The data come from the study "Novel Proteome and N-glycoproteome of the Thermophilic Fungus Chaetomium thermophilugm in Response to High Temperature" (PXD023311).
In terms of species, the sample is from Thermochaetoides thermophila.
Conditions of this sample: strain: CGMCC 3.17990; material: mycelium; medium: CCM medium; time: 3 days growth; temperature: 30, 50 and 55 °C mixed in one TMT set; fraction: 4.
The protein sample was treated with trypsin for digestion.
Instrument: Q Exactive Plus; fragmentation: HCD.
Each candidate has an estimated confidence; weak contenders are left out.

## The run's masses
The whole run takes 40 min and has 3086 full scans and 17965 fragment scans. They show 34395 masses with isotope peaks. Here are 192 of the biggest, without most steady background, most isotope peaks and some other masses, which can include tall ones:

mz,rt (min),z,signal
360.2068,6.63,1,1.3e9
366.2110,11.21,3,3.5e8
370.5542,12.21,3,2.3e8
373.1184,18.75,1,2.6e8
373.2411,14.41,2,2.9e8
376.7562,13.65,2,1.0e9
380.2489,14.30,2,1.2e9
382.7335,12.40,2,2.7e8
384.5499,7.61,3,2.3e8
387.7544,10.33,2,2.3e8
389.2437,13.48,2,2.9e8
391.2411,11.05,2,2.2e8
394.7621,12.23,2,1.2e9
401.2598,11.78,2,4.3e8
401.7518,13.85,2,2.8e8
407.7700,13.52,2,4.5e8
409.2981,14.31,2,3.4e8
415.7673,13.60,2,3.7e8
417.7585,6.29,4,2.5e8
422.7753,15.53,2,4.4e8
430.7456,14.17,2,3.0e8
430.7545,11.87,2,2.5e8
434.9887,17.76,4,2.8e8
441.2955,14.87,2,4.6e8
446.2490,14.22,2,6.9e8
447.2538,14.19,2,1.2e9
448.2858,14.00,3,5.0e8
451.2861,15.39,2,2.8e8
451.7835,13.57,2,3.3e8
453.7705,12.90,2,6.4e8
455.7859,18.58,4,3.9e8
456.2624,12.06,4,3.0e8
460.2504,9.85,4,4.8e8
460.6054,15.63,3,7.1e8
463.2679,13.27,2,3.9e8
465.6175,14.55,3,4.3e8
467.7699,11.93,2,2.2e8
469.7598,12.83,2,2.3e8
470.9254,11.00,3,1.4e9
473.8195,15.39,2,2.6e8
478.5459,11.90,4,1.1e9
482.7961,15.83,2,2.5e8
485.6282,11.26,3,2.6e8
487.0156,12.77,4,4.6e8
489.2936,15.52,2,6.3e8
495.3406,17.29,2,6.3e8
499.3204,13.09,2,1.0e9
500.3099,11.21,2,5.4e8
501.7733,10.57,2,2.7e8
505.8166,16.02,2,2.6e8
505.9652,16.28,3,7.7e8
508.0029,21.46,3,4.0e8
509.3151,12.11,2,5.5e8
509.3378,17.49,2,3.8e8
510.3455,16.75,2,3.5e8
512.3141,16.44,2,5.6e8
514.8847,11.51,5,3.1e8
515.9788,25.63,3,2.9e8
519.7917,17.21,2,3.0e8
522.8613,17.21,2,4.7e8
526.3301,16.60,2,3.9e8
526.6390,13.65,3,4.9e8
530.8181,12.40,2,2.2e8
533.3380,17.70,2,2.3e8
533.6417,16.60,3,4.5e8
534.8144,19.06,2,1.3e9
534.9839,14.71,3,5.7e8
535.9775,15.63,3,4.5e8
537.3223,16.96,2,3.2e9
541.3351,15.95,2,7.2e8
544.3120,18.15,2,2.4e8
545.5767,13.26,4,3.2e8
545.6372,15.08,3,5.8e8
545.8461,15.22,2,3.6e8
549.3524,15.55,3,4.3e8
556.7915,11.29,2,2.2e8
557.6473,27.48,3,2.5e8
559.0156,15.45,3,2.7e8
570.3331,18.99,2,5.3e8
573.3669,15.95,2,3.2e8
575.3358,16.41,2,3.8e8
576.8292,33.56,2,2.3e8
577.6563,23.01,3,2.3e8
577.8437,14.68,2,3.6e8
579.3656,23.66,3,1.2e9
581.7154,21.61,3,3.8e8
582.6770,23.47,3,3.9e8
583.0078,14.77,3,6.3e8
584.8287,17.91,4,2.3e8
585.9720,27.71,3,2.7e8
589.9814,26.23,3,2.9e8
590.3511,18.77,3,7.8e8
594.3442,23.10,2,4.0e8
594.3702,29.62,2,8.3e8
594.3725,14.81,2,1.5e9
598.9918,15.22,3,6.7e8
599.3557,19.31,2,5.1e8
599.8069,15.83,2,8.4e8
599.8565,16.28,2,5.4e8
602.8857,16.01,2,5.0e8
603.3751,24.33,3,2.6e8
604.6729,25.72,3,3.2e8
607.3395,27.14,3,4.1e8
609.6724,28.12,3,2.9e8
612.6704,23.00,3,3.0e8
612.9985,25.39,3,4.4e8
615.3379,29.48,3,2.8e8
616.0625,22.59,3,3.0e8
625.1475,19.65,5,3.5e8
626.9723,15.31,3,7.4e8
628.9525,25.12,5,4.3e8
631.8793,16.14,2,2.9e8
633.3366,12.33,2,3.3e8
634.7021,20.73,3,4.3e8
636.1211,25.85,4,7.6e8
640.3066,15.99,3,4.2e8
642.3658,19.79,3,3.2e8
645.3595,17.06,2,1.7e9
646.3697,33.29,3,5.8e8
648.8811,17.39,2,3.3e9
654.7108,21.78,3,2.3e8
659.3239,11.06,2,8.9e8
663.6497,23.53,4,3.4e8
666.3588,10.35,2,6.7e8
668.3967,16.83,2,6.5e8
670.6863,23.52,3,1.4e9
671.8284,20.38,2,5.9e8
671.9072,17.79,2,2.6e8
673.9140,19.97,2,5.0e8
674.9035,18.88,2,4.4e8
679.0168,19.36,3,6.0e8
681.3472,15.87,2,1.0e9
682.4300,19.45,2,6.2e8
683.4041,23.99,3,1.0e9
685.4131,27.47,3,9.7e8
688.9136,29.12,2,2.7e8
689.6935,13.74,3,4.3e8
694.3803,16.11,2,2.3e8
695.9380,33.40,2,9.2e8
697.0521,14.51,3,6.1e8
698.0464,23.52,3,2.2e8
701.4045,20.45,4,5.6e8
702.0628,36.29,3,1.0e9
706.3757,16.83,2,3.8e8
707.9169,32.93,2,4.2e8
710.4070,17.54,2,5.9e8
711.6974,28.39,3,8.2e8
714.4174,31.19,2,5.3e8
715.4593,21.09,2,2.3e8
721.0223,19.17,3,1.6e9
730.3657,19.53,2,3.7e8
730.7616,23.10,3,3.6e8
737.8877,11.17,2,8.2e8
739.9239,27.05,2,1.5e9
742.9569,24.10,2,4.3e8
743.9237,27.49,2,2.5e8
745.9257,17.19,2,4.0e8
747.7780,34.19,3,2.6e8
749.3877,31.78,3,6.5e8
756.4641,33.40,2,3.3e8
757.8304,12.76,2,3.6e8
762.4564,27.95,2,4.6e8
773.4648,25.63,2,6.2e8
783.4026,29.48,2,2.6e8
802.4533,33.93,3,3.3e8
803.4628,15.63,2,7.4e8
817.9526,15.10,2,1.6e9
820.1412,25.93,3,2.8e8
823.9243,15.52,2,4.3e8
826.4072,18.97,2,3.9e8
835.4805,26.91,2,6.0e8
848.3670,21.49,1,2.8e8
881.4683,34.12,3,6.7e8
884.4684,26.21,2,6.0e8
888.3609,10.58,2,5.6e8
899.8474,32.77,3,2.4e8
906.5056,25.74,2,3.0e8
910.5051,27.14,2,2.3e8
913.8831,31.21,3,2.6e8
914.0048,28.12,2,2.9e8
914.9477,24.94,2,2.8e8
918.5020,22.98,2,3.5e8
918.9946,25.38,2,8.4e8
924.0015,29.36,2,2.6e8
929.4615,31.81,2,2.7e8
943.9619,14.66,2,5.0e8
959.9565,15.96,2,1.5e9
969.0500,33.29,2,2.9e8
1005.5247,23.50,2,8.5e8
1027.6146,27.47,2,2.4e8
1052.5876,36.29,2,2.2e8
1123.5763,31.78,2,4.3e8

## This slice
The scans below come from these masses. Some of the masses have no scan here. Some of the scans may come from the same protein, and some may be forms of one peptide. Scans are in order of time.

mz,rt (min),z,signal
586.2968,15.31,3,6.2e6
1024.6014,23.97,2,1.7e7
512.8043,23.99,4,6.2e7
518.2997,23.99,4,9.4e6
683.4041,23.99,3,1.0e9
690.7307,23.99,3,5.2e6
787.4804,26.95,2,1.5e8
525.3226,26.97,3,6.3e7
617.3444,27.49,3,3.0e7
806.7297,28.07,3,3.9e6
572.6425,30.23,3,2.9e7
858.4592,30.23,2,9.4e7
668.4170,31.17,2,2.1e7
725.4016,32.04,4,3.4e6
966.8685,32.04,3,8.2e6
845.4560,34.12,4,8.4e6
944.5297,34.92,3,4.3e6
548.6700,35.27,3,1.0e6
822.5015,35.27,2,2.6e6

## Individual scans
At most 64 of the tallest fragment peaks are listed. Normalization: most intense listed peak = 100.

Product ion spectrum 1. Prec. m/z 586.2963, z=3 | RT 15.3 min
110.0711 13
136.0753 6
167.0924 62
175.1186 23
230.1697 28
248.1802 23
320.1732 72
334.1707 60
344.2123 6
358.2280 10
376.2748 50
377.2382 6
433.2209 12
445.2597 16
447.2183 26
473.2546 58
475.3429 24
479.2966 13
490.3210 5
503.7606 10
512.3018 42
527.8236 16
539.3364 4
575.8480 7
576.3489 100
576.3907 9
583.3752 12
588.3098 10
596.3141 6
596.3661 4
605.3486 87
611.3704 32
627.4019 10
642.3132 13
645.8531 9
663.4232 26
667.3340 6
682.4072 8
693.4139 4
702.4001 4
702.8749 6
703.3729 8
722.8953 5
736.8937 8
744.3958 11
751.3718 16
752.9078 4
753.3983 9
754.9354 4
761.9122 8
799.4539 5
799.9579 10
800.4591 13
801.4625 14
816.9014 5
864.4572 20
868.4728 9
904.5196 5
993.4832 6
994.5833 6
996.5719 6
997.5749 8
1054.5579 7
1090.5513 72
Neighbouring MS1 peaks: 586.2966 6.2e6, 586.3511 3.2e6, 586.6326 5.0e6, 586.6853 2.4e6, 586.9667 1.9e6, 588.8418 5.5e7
Peak annotations: 175.1186 (y1 +R) | 588.3098 (y5) | 751.3718 (y6 +Y) | 864.4572 (y7 +L) | 1090.5513 (y9 +PE) | 344.2123 (b1 +[TMT6plex]-N) | 473.2546 (b2 +E) | 667.3340 (b3 +H[Carbamidomethyl]) | 334.1707 (b3(2+)) | 447.2183 (b5(2+) +PE) | 503.7606 (b6(2+) +L) | 642.3132 (b8(2+) +YN) | 445.2597 (a2) | 110.0711 (imm H) | 136.0753 (imm Y) | 230.1697 (cleaved tag)
Candidate: [TMT6plex]-NEH[Carbamidomethyl]PELYNIADR
Est. probability: 0.75
Source protein: Hydrolase-like protein (CTHT_0049390, G0SB94, Chaetomium thermophilum), if the peptide is right

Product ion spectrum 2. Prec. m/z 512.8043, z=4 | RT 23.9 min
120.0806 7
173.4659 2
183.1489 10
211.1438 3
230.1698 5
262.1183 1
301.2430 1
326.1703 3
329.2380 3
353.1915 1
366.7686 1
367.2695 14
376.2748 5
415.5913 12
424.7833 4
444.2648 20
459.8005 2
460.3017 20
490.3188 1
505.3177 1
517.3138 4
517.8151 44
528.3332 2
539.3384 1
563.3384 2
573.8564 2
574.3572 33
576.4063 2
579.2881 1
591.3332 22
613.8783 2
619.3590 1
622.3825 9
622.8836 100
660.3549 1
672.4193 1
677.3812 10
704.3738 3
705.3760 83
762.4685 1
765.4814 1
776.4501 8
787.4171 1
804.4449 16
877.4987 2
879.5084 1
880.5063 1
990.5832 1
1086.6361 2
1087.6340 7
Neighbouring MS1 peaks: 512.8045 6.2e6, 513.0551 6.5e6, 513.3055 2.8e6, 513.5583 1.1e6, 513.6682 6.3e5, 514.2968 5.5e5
Peak annotations: 376.2748 (y1 +K[TMT6plex]) | 367.2695 (y2(2+) +K[TMT6plex]) | 424.7833 (y3(2+) +D) | 460.3017 (y4(2+) +A) | 517.8151 (y5(2+) +D) | 574.3572 (y6(2+) +L) | 622.8836 (y7(2+) +P) | 415.5913 (y7(3+)) | 672.4193 (y8(2+) +V) | 329.2380 (b1 +[TMT6plex]-V) | 444.2648 (b2 +D) | 591.3332 (b3 +F) | 705.3760 (b4 +N) | 804.4449 (b5 +V) | 613.8783 (y7-H2O(2+)) | 787.4171 (b5-NH3) | 301.2430 (a1) | 563.3384 (a3) | 677.3812 (a4) | 776.4501 (a5) | 183.1489 (internal PL-CO) | 211.1438 (internal PL) | 262.1183 (internal FN) | 326.1703 (internal PLD) | 120.0806 (imm F) | 230.1698 (cleaved tag)
Candidate: [TMT6plex]-VDFNVPLDADK[TMT6plex]K[TMT6plex]
Est. probability: 0.99
Source protein: Phosphoglycerate kinase (CTHT_0037370, G0S7X8, Chaetomium thermophilum)

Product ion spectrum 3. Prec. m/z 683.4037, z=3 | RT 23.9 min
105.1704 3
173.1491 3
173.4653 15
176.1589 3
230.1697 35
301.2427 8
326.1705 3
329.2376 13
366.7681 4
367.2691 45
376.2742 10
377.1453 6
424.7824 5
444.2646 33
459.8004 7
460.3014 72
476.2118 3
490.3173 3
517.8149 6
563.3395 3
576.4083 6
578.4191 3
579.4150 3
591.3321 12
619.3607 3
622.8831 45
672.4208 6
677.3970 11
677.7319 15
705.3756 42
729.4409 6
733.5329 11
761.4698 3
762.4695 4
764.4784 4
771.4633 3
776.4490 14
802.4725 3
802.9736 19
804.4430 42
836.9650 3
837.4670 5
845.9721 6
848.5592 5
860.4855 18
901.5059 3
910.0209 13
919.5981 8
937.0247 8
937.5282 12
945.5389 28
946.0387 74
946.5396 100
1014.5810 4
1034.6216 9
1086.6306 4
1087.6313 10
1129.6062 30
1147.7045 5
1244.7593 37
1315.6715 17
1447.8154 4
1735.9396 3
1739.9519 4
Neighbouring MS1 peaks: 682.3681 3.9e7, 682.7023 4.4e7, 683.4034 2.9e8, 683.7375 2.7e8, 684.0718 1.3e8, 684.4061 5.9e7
The same neutral mass as scan 2, in a different charge state and at about the same time. Recurring here: that scan's b5, y1, y2(2+), y3(2+), y4(2+), y5(2+), y7(2+) and y8(2+).
Peak annotations: 376.2742 (y1 +K[TMT6plex]) | 733.5329 (y2 +K[TMT6plex]) | 367.2691 (y2(2+)) | 848.5592 (y3 +D) | 424.7824 (y3(2+)) | 919.5981 (y4 +A) | 460.3014 (y4(2+)) | 1034.6216 (y5 +D) | 517.8149 (y5(2+)) | 1147.7045 (y6 +L) | 1244.7593 (y7 +P) | 622.8831 (y7(2+)) | 672.4208 (y8(2+) +V) | 729.4409 (y9(2+) +N) | 802.9736 (y10(2+) +F) | 860.4855 (y11(2+) +D) | 329.2376 (b1 +[TMT6plex]-V) | 444.2646 (b2 +D) | 591.3321 (b3 +F) | 705.3756 (b4 +N) | 804.4430 (b5 +V) | 1014.5810 (b7 +PL) | 1129.6062 (b8 +D) | 1315.6715 (b10 +AD) | 836.9650 (b11(2+) +K[TMT6plex]) | 301.2427 (a1) | 563.3395 (a3) | 776.4490 (a5) | 677.3970 (parent-H2O(3+)) | 677.7319 (parent-NH3(3+)) | 326.1705 (internal PLD) | 377.1453 (internal DFN) | 476.2118 (internal DFNV) | 230.1697 (cleaved tag) | 837.4670 (b11(2+) isotope)
Candidate: [TMT6plex]-VDFNVPLDADK[TMT6plex]K[TMT6plex]
Est. probability: 0.99
Source protein: Phosphoglycerate kinase (CTHT_0037370, G0S7X8, Chaetomium thermophilum)

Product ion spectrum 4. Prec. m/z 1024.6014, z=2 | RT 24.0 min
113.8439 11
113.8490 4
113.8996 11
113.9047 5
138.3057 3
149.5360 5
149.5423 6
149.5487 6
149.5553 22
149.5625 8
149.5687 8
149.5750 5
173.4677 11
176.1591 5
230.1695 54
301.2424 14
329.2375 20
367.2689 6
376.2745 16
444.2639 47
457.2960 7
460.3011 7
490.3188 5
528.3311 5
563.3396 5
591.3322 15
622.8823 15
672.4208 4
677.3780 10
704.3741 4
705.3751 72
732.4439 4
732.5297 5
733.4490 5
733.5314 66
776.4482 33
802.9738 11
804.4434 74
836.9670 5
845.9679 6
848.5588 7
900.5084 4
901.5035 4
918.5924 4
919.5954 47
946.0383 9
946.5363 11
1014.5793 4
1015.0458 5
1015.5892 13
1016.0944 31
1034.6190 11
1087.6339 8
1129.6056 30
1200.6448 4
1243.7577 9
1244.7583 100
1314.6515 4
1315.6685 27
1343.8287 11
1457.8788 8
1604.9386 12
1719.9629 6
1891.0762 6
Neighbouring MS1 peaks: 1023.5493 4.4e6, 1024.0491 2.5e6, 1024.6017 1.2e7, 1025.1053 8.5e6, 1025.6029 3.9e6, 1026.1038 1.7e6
Same neutral mass as scan 2, at another charge and at about the same time. The peaks in common include scan 2's b1, b2, b3, b4, b5, y1, y7(2+) and y8(2+).
Peak annotations: 376.2745 (y1 +K[TMT6plex]) | 733.5314 (y2 +K[TMT6plex]) | 848.5588 (y3 +D) | 919.5954 (y4 +A) | 1034.6190 (y5 +D) | 1244.7583 (y7 +PL) | 622.8823 (y7(2+)) | 1343.8287 (y8 +V) | 672.4208 (y8(2+)) | 1457.8788 (y9 +N) | 1604.9386 (y10 +F) | 802.9738 (y10(2+)) | 1719.9629 (y11 +D) | 329.2375 (b1 +[TMT6plex]-V) | 444.2639 (b2 +D) | 591.3322 (b3 +F) | 705.3751 (b4 +N) | 804.4434 (b5 +V) | 901.5035 (b6 +P) | 1014.5793 (b7 +L) | 1129.6056 (b8 +D) | 1200.6448 (b9 +A) | 1315.6685 (b10 +D) | 836.9670 (b11(2+) +K[TMT6plex]) | 301.2424 (a1) | 563.3396 (a3) | 677.3780 (a4) | 776.4482 (a5) | 1015.5892 (parent-H2O(2+)) | 1016.0944 (parent-NH3(2+)) | 230.1695 (cleaved tag)
Candidate: [TMT6plex]-VDFNVPLDADK[TMT6plex]K[TMT6plex]
Est. probability: 0.99
Source protein: Phosphoglycerate kinase (CTHT_0037370, G0S7X8, Chaetomium thermophilum)

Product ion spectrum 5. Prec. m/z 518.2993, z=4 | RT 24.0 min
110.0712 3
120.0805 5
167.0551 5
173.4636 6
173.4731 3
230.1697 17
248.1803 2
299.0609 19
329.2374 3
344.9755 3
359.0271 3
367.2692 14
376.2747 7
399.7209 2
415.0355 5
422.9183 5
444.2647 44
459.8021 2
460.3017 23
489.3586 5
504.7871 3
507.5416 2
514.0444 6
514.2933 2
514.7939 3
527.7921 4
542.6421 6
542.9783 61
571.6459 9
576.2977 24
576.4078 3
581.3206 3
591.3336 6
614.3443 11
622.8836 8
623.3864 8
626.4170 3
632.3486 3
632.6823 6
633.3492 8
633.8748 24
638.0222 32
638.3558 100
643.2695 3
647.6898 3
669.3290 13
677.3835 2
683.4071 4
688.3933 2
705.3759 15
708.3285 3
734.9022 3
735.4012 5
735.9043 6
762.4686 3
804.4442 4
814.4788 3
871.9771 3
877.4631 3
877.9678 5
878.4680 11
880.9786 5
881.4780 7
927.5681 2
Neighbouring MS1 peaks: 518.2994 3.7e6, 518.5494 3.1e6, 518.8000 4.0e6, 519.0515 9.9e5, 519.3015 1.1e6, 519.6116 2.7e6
Relative to scan 3, the neutral mass is about 21.98 Da heavier. Shared peaks include that scan's b1, b2, b3, b4, b5, y1, y2(2+) and y4(2+). Shifted by that mass, divided by the ion's charge: that scan's y7(2+) to 633.8748, y8(2+) to 683.4071.
Peak annotations: 376.2747 (y1 +K[TMT6plex]) | 367.2692 (y2(2+) +K[TMT6plex]) | 460.3017 (y4(2+) +AD) | 633.8748 (y7(2+) +PLD[Cation:Na]) | 422.9183 (y7(3+)) | 683.4071 (y8(2+) +V) | 542.9783 (y10(3+) +FN) | 581.3206 (y11(3+) +D) | 329.2374 (b1 +[TMT6plex]-V) | 444.2647 (b2 +D) | 591.3336 (b3 +F) | 705.3759 (b4 +N) | 804.4442 (b5 +V) | 677.3835 (a4) | 514.0444 (parent-NH3(4+)) | 120.0805 (imm F) | 230.1697 (cleaved tag) | 514.2933 (parent-NH3(4+) isotope)
Candidate: [TMT6plex]-VDFNVPLDADK[TMT6plex]K[TMT6plex] and a sodium ion in place of a proton (+21.982 Da), position not fixed by the fragments
Est. probability: 0.90
Source protein: Phosphoglycerate kinase (CTHT_0037370, G0S7X8, Chaetomium thermophilum)

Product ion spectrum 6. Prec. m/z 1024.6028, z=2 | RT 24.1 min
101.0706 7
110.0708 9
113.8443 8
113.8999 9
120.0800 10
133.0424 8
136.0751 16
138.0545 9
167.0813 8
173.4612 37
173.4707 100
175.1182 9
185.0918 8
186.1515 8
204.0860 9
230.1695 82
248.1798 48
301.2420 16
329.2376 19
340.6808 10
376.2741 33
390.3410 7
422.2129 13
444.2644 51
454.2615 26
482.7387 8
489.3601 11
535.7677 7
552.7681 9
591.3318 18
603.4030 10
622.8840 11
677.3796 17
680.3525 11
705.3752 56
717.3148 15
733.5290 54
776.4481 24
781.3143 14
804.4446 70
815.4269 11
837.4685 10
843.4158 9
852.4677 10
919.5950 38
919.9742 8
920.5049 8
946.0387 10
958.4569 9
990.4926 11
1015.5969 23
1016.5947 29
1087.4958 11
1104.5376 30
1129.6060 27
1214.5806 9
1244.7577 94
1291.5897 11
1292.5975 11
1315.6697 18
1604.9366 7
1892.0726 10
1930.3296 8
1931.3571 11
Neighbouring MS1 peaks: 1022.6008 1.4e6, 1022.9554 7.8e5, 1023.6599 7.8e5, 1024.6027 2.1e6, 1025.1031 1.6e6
Same neutral mass as scan 3, at another charge and at about the same time. Shared peaks include scan 3's b5, b8, b10, y1, y2, y4, y7 and y7(2+).
Peak annotations: 376.2741 (y1 +K[TMT6plex]) | 733.5290 (y2 +K[TMT6plex]) | 919.5950 (y4 +AD) | 1244.7577 (y7 +PLD) | 622.8840 (y7(2+)) | 1604.9366 (y10 +FNV) | 329.2376 (b1 +[TMT6plex]-V) | 444.2644 (b2 +D) | 591.3318 (b3 +F) | 705.3752 (b4 +N) | 804.4446 (b5 +V) | 1129.6060 (b8 +PLD) | 1315.6697 (b10 +AD) | 301.2420 (a1) | 677.3796 (a4) | 776.4481 (a5) | 1015.5969 (parent-H2O(2+)) | 120.0800 (imm F) | 230.1695 (cleaved tag)
Candidate: [TMT6plex]-VDFNVPLDADK[TMT6plex]K[TMT6plex]
Est. probability: 0.99
Source protein: Phosphoglycerate kinase (CTHT_0037370, G0S7X8, Chaetomium thermophilum)

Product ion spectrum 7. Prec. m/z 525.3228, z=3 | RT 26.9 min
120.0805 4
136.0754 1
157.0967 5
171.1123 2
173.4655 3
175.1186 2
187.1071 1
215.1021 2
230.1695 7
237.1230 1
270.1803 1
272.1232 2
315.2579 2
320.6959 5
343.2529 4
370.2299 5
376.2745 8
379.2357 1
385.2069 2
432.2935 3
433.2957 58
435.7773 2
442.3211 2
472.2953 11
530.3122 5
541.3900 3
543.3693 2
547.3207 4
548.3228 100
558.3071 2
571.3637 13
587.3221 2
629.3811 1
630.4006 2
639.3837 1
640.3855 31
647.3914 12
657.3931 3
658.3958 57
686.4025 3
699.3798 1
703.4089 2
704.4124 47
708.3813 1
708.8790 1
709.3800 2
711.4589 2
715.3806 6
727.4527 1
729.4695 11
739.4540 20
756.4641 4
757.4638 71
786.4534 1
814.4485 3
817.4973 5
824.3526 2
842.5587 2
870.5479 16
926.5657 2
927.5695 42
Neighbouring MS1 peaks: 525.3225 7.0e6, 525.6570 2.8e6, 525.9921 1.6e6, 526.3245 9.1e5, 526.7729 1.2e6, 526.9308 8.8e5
Peak annotations: 376.2745 (y1 +K[TMT6plex]) | 433.2957 (y2 +G) | 548.3228 (y3 +D) | 647.3914 (y4 +V) | 704.4124 (y5 +G) | 817.4973 (y6 +L) | 343.2529 (b1 +[TMT6plex]-I) | 472.2953 (b2 +E) | 571.3637 (b3 +V) | 658.3958 (b4 +S) | 757.4638 (b5 +V) | 870.5479 (b6 +L) | 927.5695 (b7 +G) | 530.3122 (y3-H2O) | 629.3811 (y4-H2O) | 686.4025 (y5-H2O) | 640.3855 (b4-H2O) | 739.4540 (b5-H2O) | 315.2579 (a1) | 543.3693 (a3) | 630.4006 (a4) | 729.4695 (a5) | 842.5587 (a6) | 157.0967 (internal GV) | 171.1123 (internal LG) | 187.1071 (internal VS) | 215.1021 (internal VD) | 270.1803 (internal VLG) | 272.1232 (internal GVD) | 385.2069 (internal LGVD) | 230.1695 (cleaved tag)
Candidate: [TMT6plex]-IEVSVLGVDGK[TMT6plex]
Est. probability: 0.99
Source protein: Hydrolase-like protein (CTHT_0049390, G0SB94, Chaetomium thermophilum)

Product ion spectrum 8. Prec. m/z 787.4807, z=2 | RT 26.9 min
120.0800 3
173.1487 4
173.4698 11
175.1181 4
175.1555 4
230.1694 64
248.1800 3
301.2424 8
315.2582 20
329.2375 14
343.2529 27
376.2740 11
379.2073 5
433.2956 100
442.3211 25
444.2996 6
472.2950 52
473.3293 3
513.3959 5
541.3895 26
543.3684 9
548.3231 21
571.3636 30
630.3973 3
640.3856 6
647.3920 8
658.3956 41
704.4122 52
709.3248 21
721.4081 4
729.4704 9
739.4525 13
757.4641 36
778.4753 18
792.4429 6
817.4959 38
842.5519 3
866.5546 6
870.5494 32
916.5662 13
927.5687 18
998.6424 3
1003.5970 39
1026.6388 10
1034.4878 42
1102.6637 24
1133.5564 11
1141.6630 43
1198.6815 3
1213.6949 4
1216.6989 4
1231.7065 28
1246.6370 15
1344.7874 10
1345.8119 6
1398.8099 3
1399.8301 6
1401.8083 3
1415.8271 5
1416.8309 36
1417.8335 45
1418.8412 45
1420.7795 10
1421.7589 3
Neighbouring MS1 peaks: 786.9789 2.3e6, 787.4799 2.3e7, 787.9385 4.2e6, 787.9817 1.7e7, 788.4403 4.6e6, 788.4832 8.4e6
Same neutral mass as scan 7, in a different charge state and at about the same time. Recurring here: that scan's b6, b7, y1, y2, y3, y4, y5 and y6.
Peak annotations: 376.2740 (y1 +K[TMT6plex]) | 433.2956 (y2 +G) | 548.3231 (y3 +D) | 647.3920 (y4 +V) | 704.4122 (y5 +G) | 817.4959 (y6 +L) | 916.5662 (y7 +V) | 1003.5970 (y8 +S) | 1102.6637 (y9 +V) | 1231.7065 (y10 +E) | 343.2529 (b1 +[TMT6plex]-I) | 472.2950 (b2 +E) | 571.3636 (b3 +V) | 658.3956 (b4 +S) | 757.4641 (b5 +V) | 870.5494 (b6 +L) | 927.5687 (b7 +G) | 1026.6388 (b8 +V) | 1141.6630 (b9 +D) | 1198.6815 (b10 +G) | 1213.6949 (y10-H2O) | 640.3856 (b4-H2O) | 739.4525 (b5-H2O) | 315.2582 (a1) | 444.2996 (a2) | 543.3684 (a3) | 630.3973 (a4) | 729.4704 (a5) | 842.5519 (a6) | 998.6424 (a8) | 778.4753 (parent-H2O(2+)) | 230.1694 (cleaved tag)
Candidate: [TMT6plex]-IEVSVLGVDGK[TMT6plex]
Est. probability: 0.99
Source protein: Hydrolase-like protein (CTHT_0049390, G0SB94, Chaetomium thermophilum)
Apparently also in the isolation window: [TMT6plex]-VLVPIDSNEFGR/2 at m/z 787.94, with 175.1181 (y1) | 379.2073 (y3) | 442.3211 (b2) | 541.3895 (b3) | 709.3248 (y6) | 866.5546 (b6) | 1034.4878 (y9) | 1133.5564 (y10) | 1246.6370 (y11)

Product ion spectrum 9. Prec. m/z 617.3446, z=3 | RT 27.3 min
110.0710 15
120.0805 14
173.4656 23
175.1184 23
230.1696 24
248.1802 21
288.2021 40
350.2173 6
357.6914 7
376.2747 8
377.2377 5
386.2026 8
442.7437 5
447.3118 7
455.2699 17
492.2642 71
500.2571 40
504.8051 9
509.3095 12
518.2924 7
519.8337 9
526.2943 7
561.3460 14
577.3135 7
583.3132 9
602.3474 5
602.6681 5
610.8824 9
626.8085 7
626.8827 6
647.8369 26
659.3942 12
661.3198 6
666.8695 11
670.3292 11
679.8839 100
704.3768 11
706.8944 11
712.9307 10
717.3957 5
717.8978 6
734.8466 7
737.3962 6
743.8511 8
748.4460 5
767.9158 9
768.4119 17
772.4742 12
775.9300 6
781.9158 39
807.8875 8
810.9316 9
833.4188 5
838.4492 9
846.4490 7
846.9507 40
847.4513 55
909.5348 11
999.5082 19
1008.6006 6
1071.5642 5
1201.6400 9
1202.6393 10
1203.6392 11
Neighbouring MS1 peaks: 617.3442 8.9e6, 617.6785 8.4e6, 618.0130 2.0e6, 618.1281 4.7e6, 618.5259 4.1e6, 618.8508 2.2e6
Peak annotations: 175.1184 (y1 +R) | 288.2021 (y2 +L) | 518.2924 (y4 +TE) | 833.4188 (y6 +WE) | 679.8839 (y9(2+) +PAK[TMT6plex]) | 737.3962 (y10(2+) +D) | 377.2377 (b1 +[TMT6plex]-F) | 492.2642 (b2 +D) | 509.3095 (b5(2+) +PAK[TMT6plex]) | 602.3474 (b6(2+) +W) | 666.8695 (b7(2+) +E) | 717.3957 (b8(2+) +T) | 781.9158 (b9(2+) +E) | 838.4492 (b10(2+) +L) | 120.0805 (imm F) | 230.1696 (cleaved tag) | 717.8978 (b8(2+) isotope)
Candidate: [TMT6plex]-FDPAK[TMT6plex]WETELR
Est. probability: 0.99
Source protein: Hydrolase-like protein (CTHT_0049390, G0SB94, Chaetomium thermophilum)

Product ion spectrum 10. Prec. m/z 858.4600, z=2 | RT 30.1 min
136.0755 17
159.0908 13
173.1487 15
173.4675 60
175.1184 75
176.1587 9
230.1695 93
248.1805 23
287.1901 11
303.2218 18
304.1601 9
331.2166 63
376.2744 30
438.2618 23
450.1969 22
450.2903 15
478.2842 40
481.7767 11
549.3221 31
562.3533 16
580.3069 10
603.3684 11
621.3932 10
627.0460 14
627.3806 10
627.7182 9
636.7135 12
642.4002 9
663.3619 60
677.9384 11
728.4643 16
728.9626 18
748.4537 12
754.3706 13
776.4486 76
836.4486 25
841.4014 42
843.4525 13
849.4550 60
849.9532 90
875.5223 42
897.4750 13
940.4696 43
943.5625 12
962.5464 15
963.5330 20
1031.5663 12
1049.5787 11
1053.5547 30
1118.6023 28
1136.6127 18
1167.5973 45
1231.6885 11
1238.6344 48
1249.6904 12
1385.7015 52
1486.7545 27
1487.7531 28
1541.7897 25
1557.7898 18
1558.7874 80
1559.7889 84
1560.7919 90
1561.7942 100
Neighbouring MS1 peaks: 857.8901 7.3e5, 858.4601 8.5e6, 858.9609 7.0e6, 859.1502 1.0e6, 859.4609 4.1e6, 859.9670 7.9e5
Peak annotations: 175.1184 (y1 +R) | 304.1601 (y2 +E) | 580.3069 (y4 +LY) | 754.3706 (y6 +SS) | 841.4014 (y7 +S) | 940.4696 (y8 +V) | 1053.5547 (y9 +L) | 1167.5973 (y10 +N) | 1238.6344 (y11 +A) | 1385.7015 (y12 +F) | 331.2166 (b1 +[TMT6plex]-T) | 478.2842 (b2 +F) | 549.3221 (b3 +A) | 663.3619 (b4 +N) | 776.4486 (b5 +L) | 875.5223 (b6 +V) | 962.5464 (b7 +S) | 1049.5787 (b8 +S) | 1136.6127 (b9 +S) | 1249.6904 (b10 +L) | 1541.7897 (b12 +YE) | 450.1969 (y3-NH3) | 1031.5663 (b8-H2O) | 1118.6023 (b9-H2O) | 1231.6885 (b10-H2O) | 303.2218 (a1) | 450.2903 (a2) | 748.4537 (a5) | 849.4550 (parent-H2O(2+)) | 849.9532 (parent-NH3(2+)) | 136.0755 (imm Y) | 230.1695 (cleaved tag)
Candidate: [TMT6plex]-TFANLVSSSLYER
Est. probability: 0.99
Source protein: Proteasome subunit beta (CTHT_0054190, G0SBN3, Chaetomium thermophilum)

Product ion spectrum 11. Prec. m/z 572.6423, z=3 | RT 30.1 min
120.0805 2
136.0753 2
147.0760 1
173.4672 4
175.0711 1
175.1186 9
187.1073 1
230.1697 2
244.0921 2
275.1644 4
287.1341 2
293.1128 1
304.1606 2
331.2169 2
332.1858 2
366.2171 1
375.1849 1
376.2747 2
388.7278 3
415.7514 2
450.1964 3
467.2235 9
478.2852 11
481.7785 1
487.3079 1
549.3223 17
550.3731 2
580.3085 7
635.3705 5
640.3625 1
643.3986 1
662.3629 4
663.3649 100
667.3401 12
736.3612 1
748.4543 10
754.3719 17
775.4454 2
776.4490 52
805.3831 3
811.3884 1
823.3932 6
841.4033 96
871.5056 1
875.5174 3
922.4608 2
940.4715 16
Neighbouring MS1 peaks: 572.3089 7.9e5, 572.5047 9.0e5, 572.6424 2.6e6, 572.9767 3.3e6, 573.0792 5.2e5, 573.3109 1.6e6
The same neutral mass as scan 10, in a different charge state and at about the same time. Shared peaks include that scan's b5, b6, y1, y2, y4, y6, y7 and y8.
Peak annotations: 175.1186 (y1 +R) | 304.1606 (y2 +E) | 467.2235 (y3 +Y) | 580.3085 (y4 +L) | 667.3401 (y5 +S) | 754.3719 (y6 +S) | 841.4033 (y7 +S) | 940.4715 (y8 +V) | 331.2169 (b1 +[TMT6plex]-T) | 478.2852 (b2 +F) | 549.3223 (b3 +A) | 663.3649 (b4 +N) | 776.4490 (b5 +L) | 875.5174 (b6 +V) | 287.1341 (y2-NH3) | 450.1964 (y3-NH3) | 736.3612 (y6-H2O) | 823.3932 (y7-H2O) | 922.4608 (y8-H2O) | 635.3705 (a4) | 748.4543 (a5) | 147.0760 (internal SS-CO) | 175.0711 (internal SS) | 187.1073 (internal VS) | 293.1128 (internal YE) | 375.1849 (internal SSSL) | 120.0805 (imm F) | 136.0753 (imm Y) | 230.1697 (cleaved tag)
Candidate: [TMT6plex]-TFANLVSSSLYER
Est. probability: 0.99
Source protein: Proteasome subunit beta (CTHT_0054190, G0SBN3, Chaetomium thermophilum)

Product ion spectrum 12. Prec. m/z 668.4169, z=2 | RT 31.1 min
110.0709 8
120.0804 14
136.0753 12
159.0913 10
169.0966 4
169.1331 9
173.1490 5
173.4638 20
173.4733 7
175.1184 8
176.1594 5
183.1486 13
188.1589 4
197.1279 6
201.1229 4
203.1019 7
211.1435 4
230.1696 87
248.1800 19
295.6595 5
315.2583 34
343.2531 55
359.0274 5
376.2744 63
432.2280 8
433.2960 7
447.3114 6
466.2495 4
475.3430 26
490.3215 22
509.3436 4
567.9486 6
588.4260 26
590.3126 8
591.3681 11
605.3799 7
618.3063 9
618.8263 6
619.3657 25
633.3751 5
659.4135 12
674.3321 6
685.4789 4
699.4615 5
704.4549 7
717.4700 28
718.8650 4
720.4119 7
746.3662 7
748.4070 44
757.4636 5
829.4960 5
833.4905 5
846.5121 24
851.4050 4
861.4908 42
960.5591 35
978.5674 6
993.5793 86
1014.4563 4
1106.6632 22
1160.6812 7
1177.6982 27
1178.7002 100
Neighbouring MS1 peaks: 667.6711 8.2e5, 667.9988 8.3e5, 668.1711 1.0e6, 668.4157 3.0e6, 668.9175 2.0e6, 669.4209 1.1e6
Peak annotations: 376.2744 (y1 +K[TMT6plex]) | 475.3430 (y2 +V) | 588.4260 (y3 +L) | 717.4700 (y4 +E) | 846.5121 (y5 +E) | 993.5793 (y6 +F) | 343.2531 (b1 +[TMT6plex]-I) | 490.3215 (b2 +F) | 619.3657 (b3 +E) | 748.4070 (b4 +E) | 861.4908 (b5 +L) | 960.5591 (b6 +V) | 699.4615 (y4-H2O) | 315.2583 (a1) | 591.3681 (a3) | 720.4119 (a4) | 833.4905 (a5) | 659.4135 (parent-H2O(2+)) | 120.0804 (imm F) | 230.1696 (cleaved tag)
Candidate: [TMT6plex]-IFEELVK[TMT6plex]
Est. probability: 0.75
Not ruled out: [TMT6plex]-LFEELVK[TMT6plex] [0.20]
Source protein: Kinase (CTHT_0035620, G0S6Z8, Chaetomium thermophilum)

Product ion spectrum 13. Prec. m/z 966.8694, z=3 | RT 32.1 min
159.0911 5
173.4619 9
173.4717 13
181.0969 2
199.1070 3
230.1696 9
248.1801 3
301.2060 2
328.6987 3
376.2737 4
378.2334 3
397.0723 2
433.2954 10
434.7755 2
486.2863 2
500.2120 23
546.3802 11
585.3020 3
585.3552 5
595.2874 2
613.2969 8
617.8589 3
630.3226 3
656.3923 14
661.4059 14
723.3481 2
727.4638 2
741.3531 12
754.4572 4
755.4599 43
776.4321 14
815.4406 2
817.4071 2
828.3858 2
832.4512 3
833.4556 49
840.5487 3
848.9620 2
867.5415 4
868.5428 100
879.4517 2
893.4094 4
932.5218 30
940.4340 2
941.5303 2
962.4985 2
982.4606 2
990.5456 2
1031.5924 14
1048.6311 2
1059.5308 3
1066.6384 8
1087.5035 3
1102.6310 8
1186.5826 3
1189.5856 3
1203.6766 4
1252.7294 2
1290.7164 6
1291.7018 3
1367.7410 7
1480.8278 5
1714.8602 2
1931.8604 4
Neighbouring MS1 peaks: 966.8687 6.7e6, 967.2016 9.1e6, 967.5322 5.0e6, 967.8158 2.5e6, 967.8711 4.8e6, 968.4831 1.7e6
Peak annotations: 376.2737 (y1 +K[TMT6plex]) | 433.2954 (y2 +G) | 546.3802 (y3 +L) | 661.4059 (y4 +D) | 776.4321 (y5 +N[Deamidated]) | 833.4556 (y6 +G) | 932.5218 (y7 +V) | 1031.5924 (y8 +V) | 1102.6310 (y9 +A) | 1203.6766 (y10 +T) | 1290.7164 (y11 +S) | 301.2060 (b1 +[TMT6plex]-A) | 486.2863 (b3 +GQ) | 585.3552 (b4 +V) | 656.3923 (b5 +A) | 755.4599 (b6 +V) | 868.5428 (b7 +I) | 1066.6384 (b9 +PT) | 1252.7294 (b10 +W) | 1367.7410 (b11 +D) | 1480.8278 (b12 +L) | 815.4406 (y6-H2O) | 1048.6311 (b9-H2O) | 727.4638 (a6) | 840.5487 (a7) | 181.0969 (internal PT-H2O) | 199.1070 (internal PT) | 500.2120 (internal PTWD) | 613.2969 (internal PTWDL) | 741.3531 (internal PTWDLQ) | 159.0911 (imm W) | 230.1696 (cleaved tag)
Candidate: [TMT6plex]-AGQVAVIPTWDLQSTAVVGN[Deamidated]DLGK[TMT6plex]
Est. probability: 0.99
Source protein: Hydrolase-like protein (CTHT_0049390, G0SB94, Chaetomium thermophilum)

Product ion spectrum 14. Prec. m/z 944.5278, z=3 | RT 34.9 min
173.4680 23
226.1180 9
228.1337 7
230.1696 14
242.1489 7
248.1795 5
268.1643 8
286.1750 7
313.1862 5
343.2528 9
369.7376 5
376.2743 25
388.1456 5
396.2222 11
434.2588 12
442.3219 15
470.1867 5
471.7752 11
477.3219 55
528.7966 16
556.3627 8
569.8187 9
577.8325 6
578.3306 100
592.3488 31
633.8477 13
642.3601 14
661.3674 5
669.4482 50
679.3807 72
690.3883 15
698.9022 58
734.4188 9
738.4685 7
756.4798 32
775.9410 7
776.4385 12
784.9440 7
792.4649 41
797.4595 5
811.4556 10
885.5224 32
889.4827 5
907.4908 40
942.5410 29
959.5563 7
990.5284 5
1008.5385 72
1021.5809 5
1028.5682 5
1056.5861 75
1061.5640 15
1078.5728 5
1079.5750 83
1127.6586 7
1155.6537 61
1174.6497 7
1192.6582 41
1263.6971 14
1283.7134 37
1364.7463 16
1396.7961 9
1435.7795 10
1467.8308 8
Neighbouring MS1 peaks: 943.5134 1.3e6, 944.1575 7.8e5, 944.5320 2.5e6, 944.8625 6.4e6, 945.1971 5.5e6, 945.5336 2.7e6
Peak annotations: 376.2743 (y1 +K[TMT6plex]) | 477.3219 (y2 +T) | 592.3488 (y3 +D) | 679.3807 (y4 +S) | 792.4649 (y5 +I) | 907.4908 (y6 +D) | 1008.5385 (y7 +T) | 1079.5750 (y8 +A) | 1192.6582 (y9 +I) | 1263.6971 (y10 +A) | 1364.7463 (y11 +T) | 1435.7795 (y12 +A) | 343.2528 (b1 +[TMT6plex]-I) | 442.3219 (b2 +V) | 556.3627 (b4 +GG) | 669.4482 (b5 +L) | 756.4798 (b6 +S) | 885.5224 (b7 +E) | 942.5410 (b8 +G) | 1056.5861 (b9 +N) | 1155.6537 (b10 +V) | 1283.7134 (b11 +Q) | 1396.7961 (b12 +L) | 1467.8308 (b13 +A) | 661.3674 (y4-H2O) | 889.4827 (y6-H2O) | 990.5284 (y7-H2O) | 1061.5640 (y8-H2O) | 1174.6497 (y9-H2O) | 738.4685 (b6-H2O) | 1127.6586 (a10) | 228.1337 (internal VQ) | 242.1489 (internal QL) | 268.1643 (internal LAT-H2O) | 286.1750 (internal LAT) | 313.1862 (internal QLA) | 388.1456 (internal SEGN) | 230.1696 (cleaved tag)
Candidate: [TMT6plex]-IVGGLSEGNVQLATAIATDISDTK[TMT6plex]
Est. probability: 0.99
Source protein: Major facilitator superfamily (MFS) profile domain-containing protein (CTHT_0012630, G0S178, Chaetomium thermophilum)

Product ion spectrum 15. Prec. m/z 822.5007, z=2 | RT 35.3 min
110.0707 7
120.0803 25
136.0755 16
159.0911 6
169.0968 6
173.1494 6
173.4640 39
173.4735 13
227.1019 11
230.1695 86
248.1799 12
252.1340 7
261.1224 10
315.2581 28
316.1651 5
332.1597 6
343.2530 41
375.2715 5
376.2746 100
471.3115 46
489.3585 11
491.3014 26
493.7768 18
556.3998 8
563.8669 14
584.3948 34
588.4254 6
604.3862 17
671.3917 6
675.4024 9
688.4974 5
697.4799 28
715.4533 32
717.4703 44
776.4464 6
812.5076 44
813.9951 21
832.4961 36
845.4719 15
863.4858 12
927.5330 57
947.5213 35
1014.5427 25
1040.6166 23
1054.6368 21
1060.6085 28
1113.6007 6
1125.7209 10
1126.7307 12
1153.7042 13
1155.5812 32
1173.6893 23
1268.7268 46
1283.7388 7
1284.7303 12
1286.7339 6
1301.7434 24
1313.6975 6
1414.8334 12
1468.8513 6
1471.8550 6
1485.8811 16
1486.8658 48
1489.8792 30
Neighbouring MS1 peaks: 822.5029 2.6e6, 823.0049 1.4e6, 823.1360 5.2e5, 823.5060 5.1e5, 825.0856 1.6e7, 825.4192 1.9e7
Peak annotations: 376.2746 (y1 +K[TMT6plex]) | 491.3014 (y2 +D) | 604.3862 (y3 +L) | 717.4703 (y4 +L) | 832.4961 (y5 +N[Deamidated]) | 947.5213 (y6 +D) | 1060.6085 (y7 +I) | 1173.6893 (y8 +L) | 1301.7434 (y9 +Q) | 343.2530 (b1 +[TMT6plex]-I) | 471.3115 (b2 +Q) | 584.3948 (b3 +L) | 697.4799 (b4 +I) | 812.5076 (b5 +D) | 927.5330 (b6 +N[Deamidated]) | 1040.6166 (b7 +L) | 1153.7042 (b8 +L) | 1268.7268 (b9 +D) | 1283.7388 (y9-H2O) | 1284.7303 (y9-NH3) | 315.2581 (a1) | 556.3998 (a3) | 813.9951 (parent-NH3(2+)) | 230.1695 (cleaved tag)
Candidate: [TMT6plex]-IQLIDN[Deamidated]LLDK[TMT6plex]
Est. probability: 0.99
Source protein: Phosphoglycerate kinase (CTHT_0037370, G0S7X8, Chaetomium thermophilum)

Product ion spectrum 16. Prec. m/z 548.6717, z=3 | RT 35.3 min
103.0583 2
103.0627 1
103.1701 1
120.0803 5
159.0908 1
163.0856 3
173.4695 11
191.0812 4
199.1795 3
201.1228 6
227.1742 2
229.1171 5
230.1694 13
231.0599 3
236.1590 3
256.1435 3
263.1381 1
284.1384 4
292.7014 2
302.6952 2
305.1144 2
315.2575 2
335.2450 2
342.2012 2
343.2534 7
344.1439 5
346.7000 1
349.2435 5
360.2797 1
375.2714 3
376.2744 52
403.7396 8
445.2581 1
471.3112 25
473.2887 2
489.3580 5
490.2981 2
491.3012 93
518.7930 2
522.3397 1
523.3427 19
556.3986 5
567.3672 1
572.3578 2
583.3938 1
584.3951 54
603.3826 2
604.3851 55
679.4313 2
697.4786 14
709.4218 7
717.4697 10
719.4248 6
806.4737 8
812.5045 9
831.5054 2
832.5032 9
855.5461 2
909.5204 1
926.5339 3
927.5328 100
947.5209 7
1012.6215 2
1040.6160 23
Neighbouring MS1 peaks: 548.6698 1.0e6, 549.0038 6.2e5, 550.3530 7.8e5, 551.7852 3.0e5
The same neutral mass as scan 15, at another charge and at about the same time. Shared peaks include that scan's b6, b7, y1, y2, y3, y4, y5 and y6.
Peak annotations: 376.2744 (y1 +K[TMT6plex]) | 491.3012 (y2 +D) | 604.3851 (y3 +L) | 302.6952 (y3(2+)) | 717.4697 (y4 +L) | 832.5032 (y5 +N[Deamidated]) | 947.5209 (y6 +D) | 343.2534 (b1 +[TMT6plex]-I) | 471.3112 (b2 +Q) | 584.3951 (b3 +L) | 697.4786 (b4 +I) | 812.5045 (b5 +D) | 927.5328 (b6 +N[Deamidated]) | 1040.6160 (b7 +L) | 473.2887 (y2-H2O) | 567.3672 (b3-NH3) | 909.5204 (b6-H2O) | 315.2575 (a1) | 556.3986 (a3) | 1012.6215 (a7) | 199.1795 (internal LI-CO) | 201.1228 (internal ID-CO) | 227.1742 (internal LI) | 229.1171 (internal ID) | 231.0599 (internal DN[Deamidated]) | 342.2012 (internal LID) | 344.1439 (internal IDN[Deamidated]) | 230.1694 (cleaved tag)
Candidate: [TMT6plex]-IQLIDN[Deamidated]LLDK[TMT6plex]
Est. probability: 0.99
Source protein: Phosphoglycerate kinase (CTHT_0037370, G0S7X8, Chaetomium thermophilum)

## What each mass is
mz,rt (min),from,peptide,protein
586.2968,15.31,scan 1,[TMT6plex]-NEH[Carbamidomethyl]PELYNIADR (uncertain),"Hydrolase-like protein (G0SB94), if the peptide is right"
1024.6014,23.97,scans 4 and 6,[TMT6plex]-VDFNVPLDADK[TMT6plex]K[TMT6plex],Phosphoglycerate kinase (G0S7X8)
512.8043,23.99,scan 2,[TMT6plex]-VDFNVPLDADK[TMT6plex]K[TMT6plex],Phosphoglycerate kinase (G0S7X8)
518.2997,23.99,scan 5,[TMT6plex]-VDFNVPLDADK[TMT6plex]K[TMT6plex] with a sodium ion in place of a proton (+21.982 Da) (unlocalised),Phosphoglycerate kinase (G0S7X8)
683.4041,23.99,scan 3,[TMT6plex]-VDFNVPLDADK[TMT6plex]K[TMT6plex],Phosphoglycerate kinase (G0S7X8)
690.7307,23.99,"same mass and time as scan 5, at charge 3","[TMT6plex]-VDFNVPLDADK[TMT6plex]K[TMT6plex], carrying a sodium ion in place of a proton (+21.982 Da) at an undetermined site",Phosphoglycerate kinase (G0S7X8)
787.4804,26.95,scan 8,[TMT6plex]-IEVSVLGVDGK[TMT6plex],Hydrolase-like protein (G0SB94)
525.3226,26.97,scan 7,[TMT6plex]-IEVSVLGVDGK[TMT6plex],Hydrolase-like protein (G0SB94)
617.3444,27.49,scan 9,[TMT6plex]-FDPAK[TMT6plex]WETELR,Hydrolase-like protein (G0SB94)
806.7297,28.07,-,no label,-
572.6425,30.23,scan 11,[TMT6plex]-TFANLVSSSLYER,Proteasome subunit beta (G0SBN3)
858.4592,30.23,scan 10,[TMT6plex]-TFANLVSSSLYER,Proteasome subunit beta (G0SBN3)
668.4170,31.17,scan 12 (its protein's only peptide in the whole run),[TMT6plex]-IFEELVK[TMT6plex] (I or L uncertain),Kinase (G0S6Z8) (rests on one peptide)
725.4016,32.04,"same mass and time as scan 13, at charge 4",[TMT6plex]-AGQVAVIPTWDLQSTAVVGN[Deamidated]DLGK[TMT6plex],Hydrolase-like protein (G0SB94)
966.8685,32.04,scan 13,[TMT6plex]-AGQVAVIPTWDLQSTAVVGN[Deamidated]DLGK[TMT6plex],Hydrolase-like protein (G0SB94)
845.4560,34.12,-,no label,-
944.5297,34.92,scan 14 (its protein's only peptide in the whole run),[TMT6plex]-IVGGLSEGNVQLATAIATDISDTK[TMT6plex],Major facilitator superfamily (MFS) profile domain-containing protein (G0S178) (rests on one peptide)
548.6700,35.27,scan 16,[TMT6plex]-IQLIDN[Deamidated]LLDK[TMT6plex],Phosphoglycerate kinase (G0S7X8)
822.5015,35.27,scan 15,[TMT6plex]-IQLIDN[Deamidated]LLDK[TMT6plex],Phosphoglycerate kinase (G0S7X8)

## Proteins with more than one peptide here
- Scans 2, 3, 4, 5, 6, 15 and 16: 2 peptides of Phosphoglycerate kinase (CTHT_0037370, G0S7X8, Chaetomium thermophilum). These scans cover residues 23-34 and 221-230 of its 418 residues.
- Scans 7, 8, 9 and 13: 3 peptides of Hydrolase-like protein (CTHT_0049390, G0SB94, Chaetomium thermophilum). These scans cover residues 28-51, 362-372 and 708-718 of its 897 residues. Scan 1 may belong here too.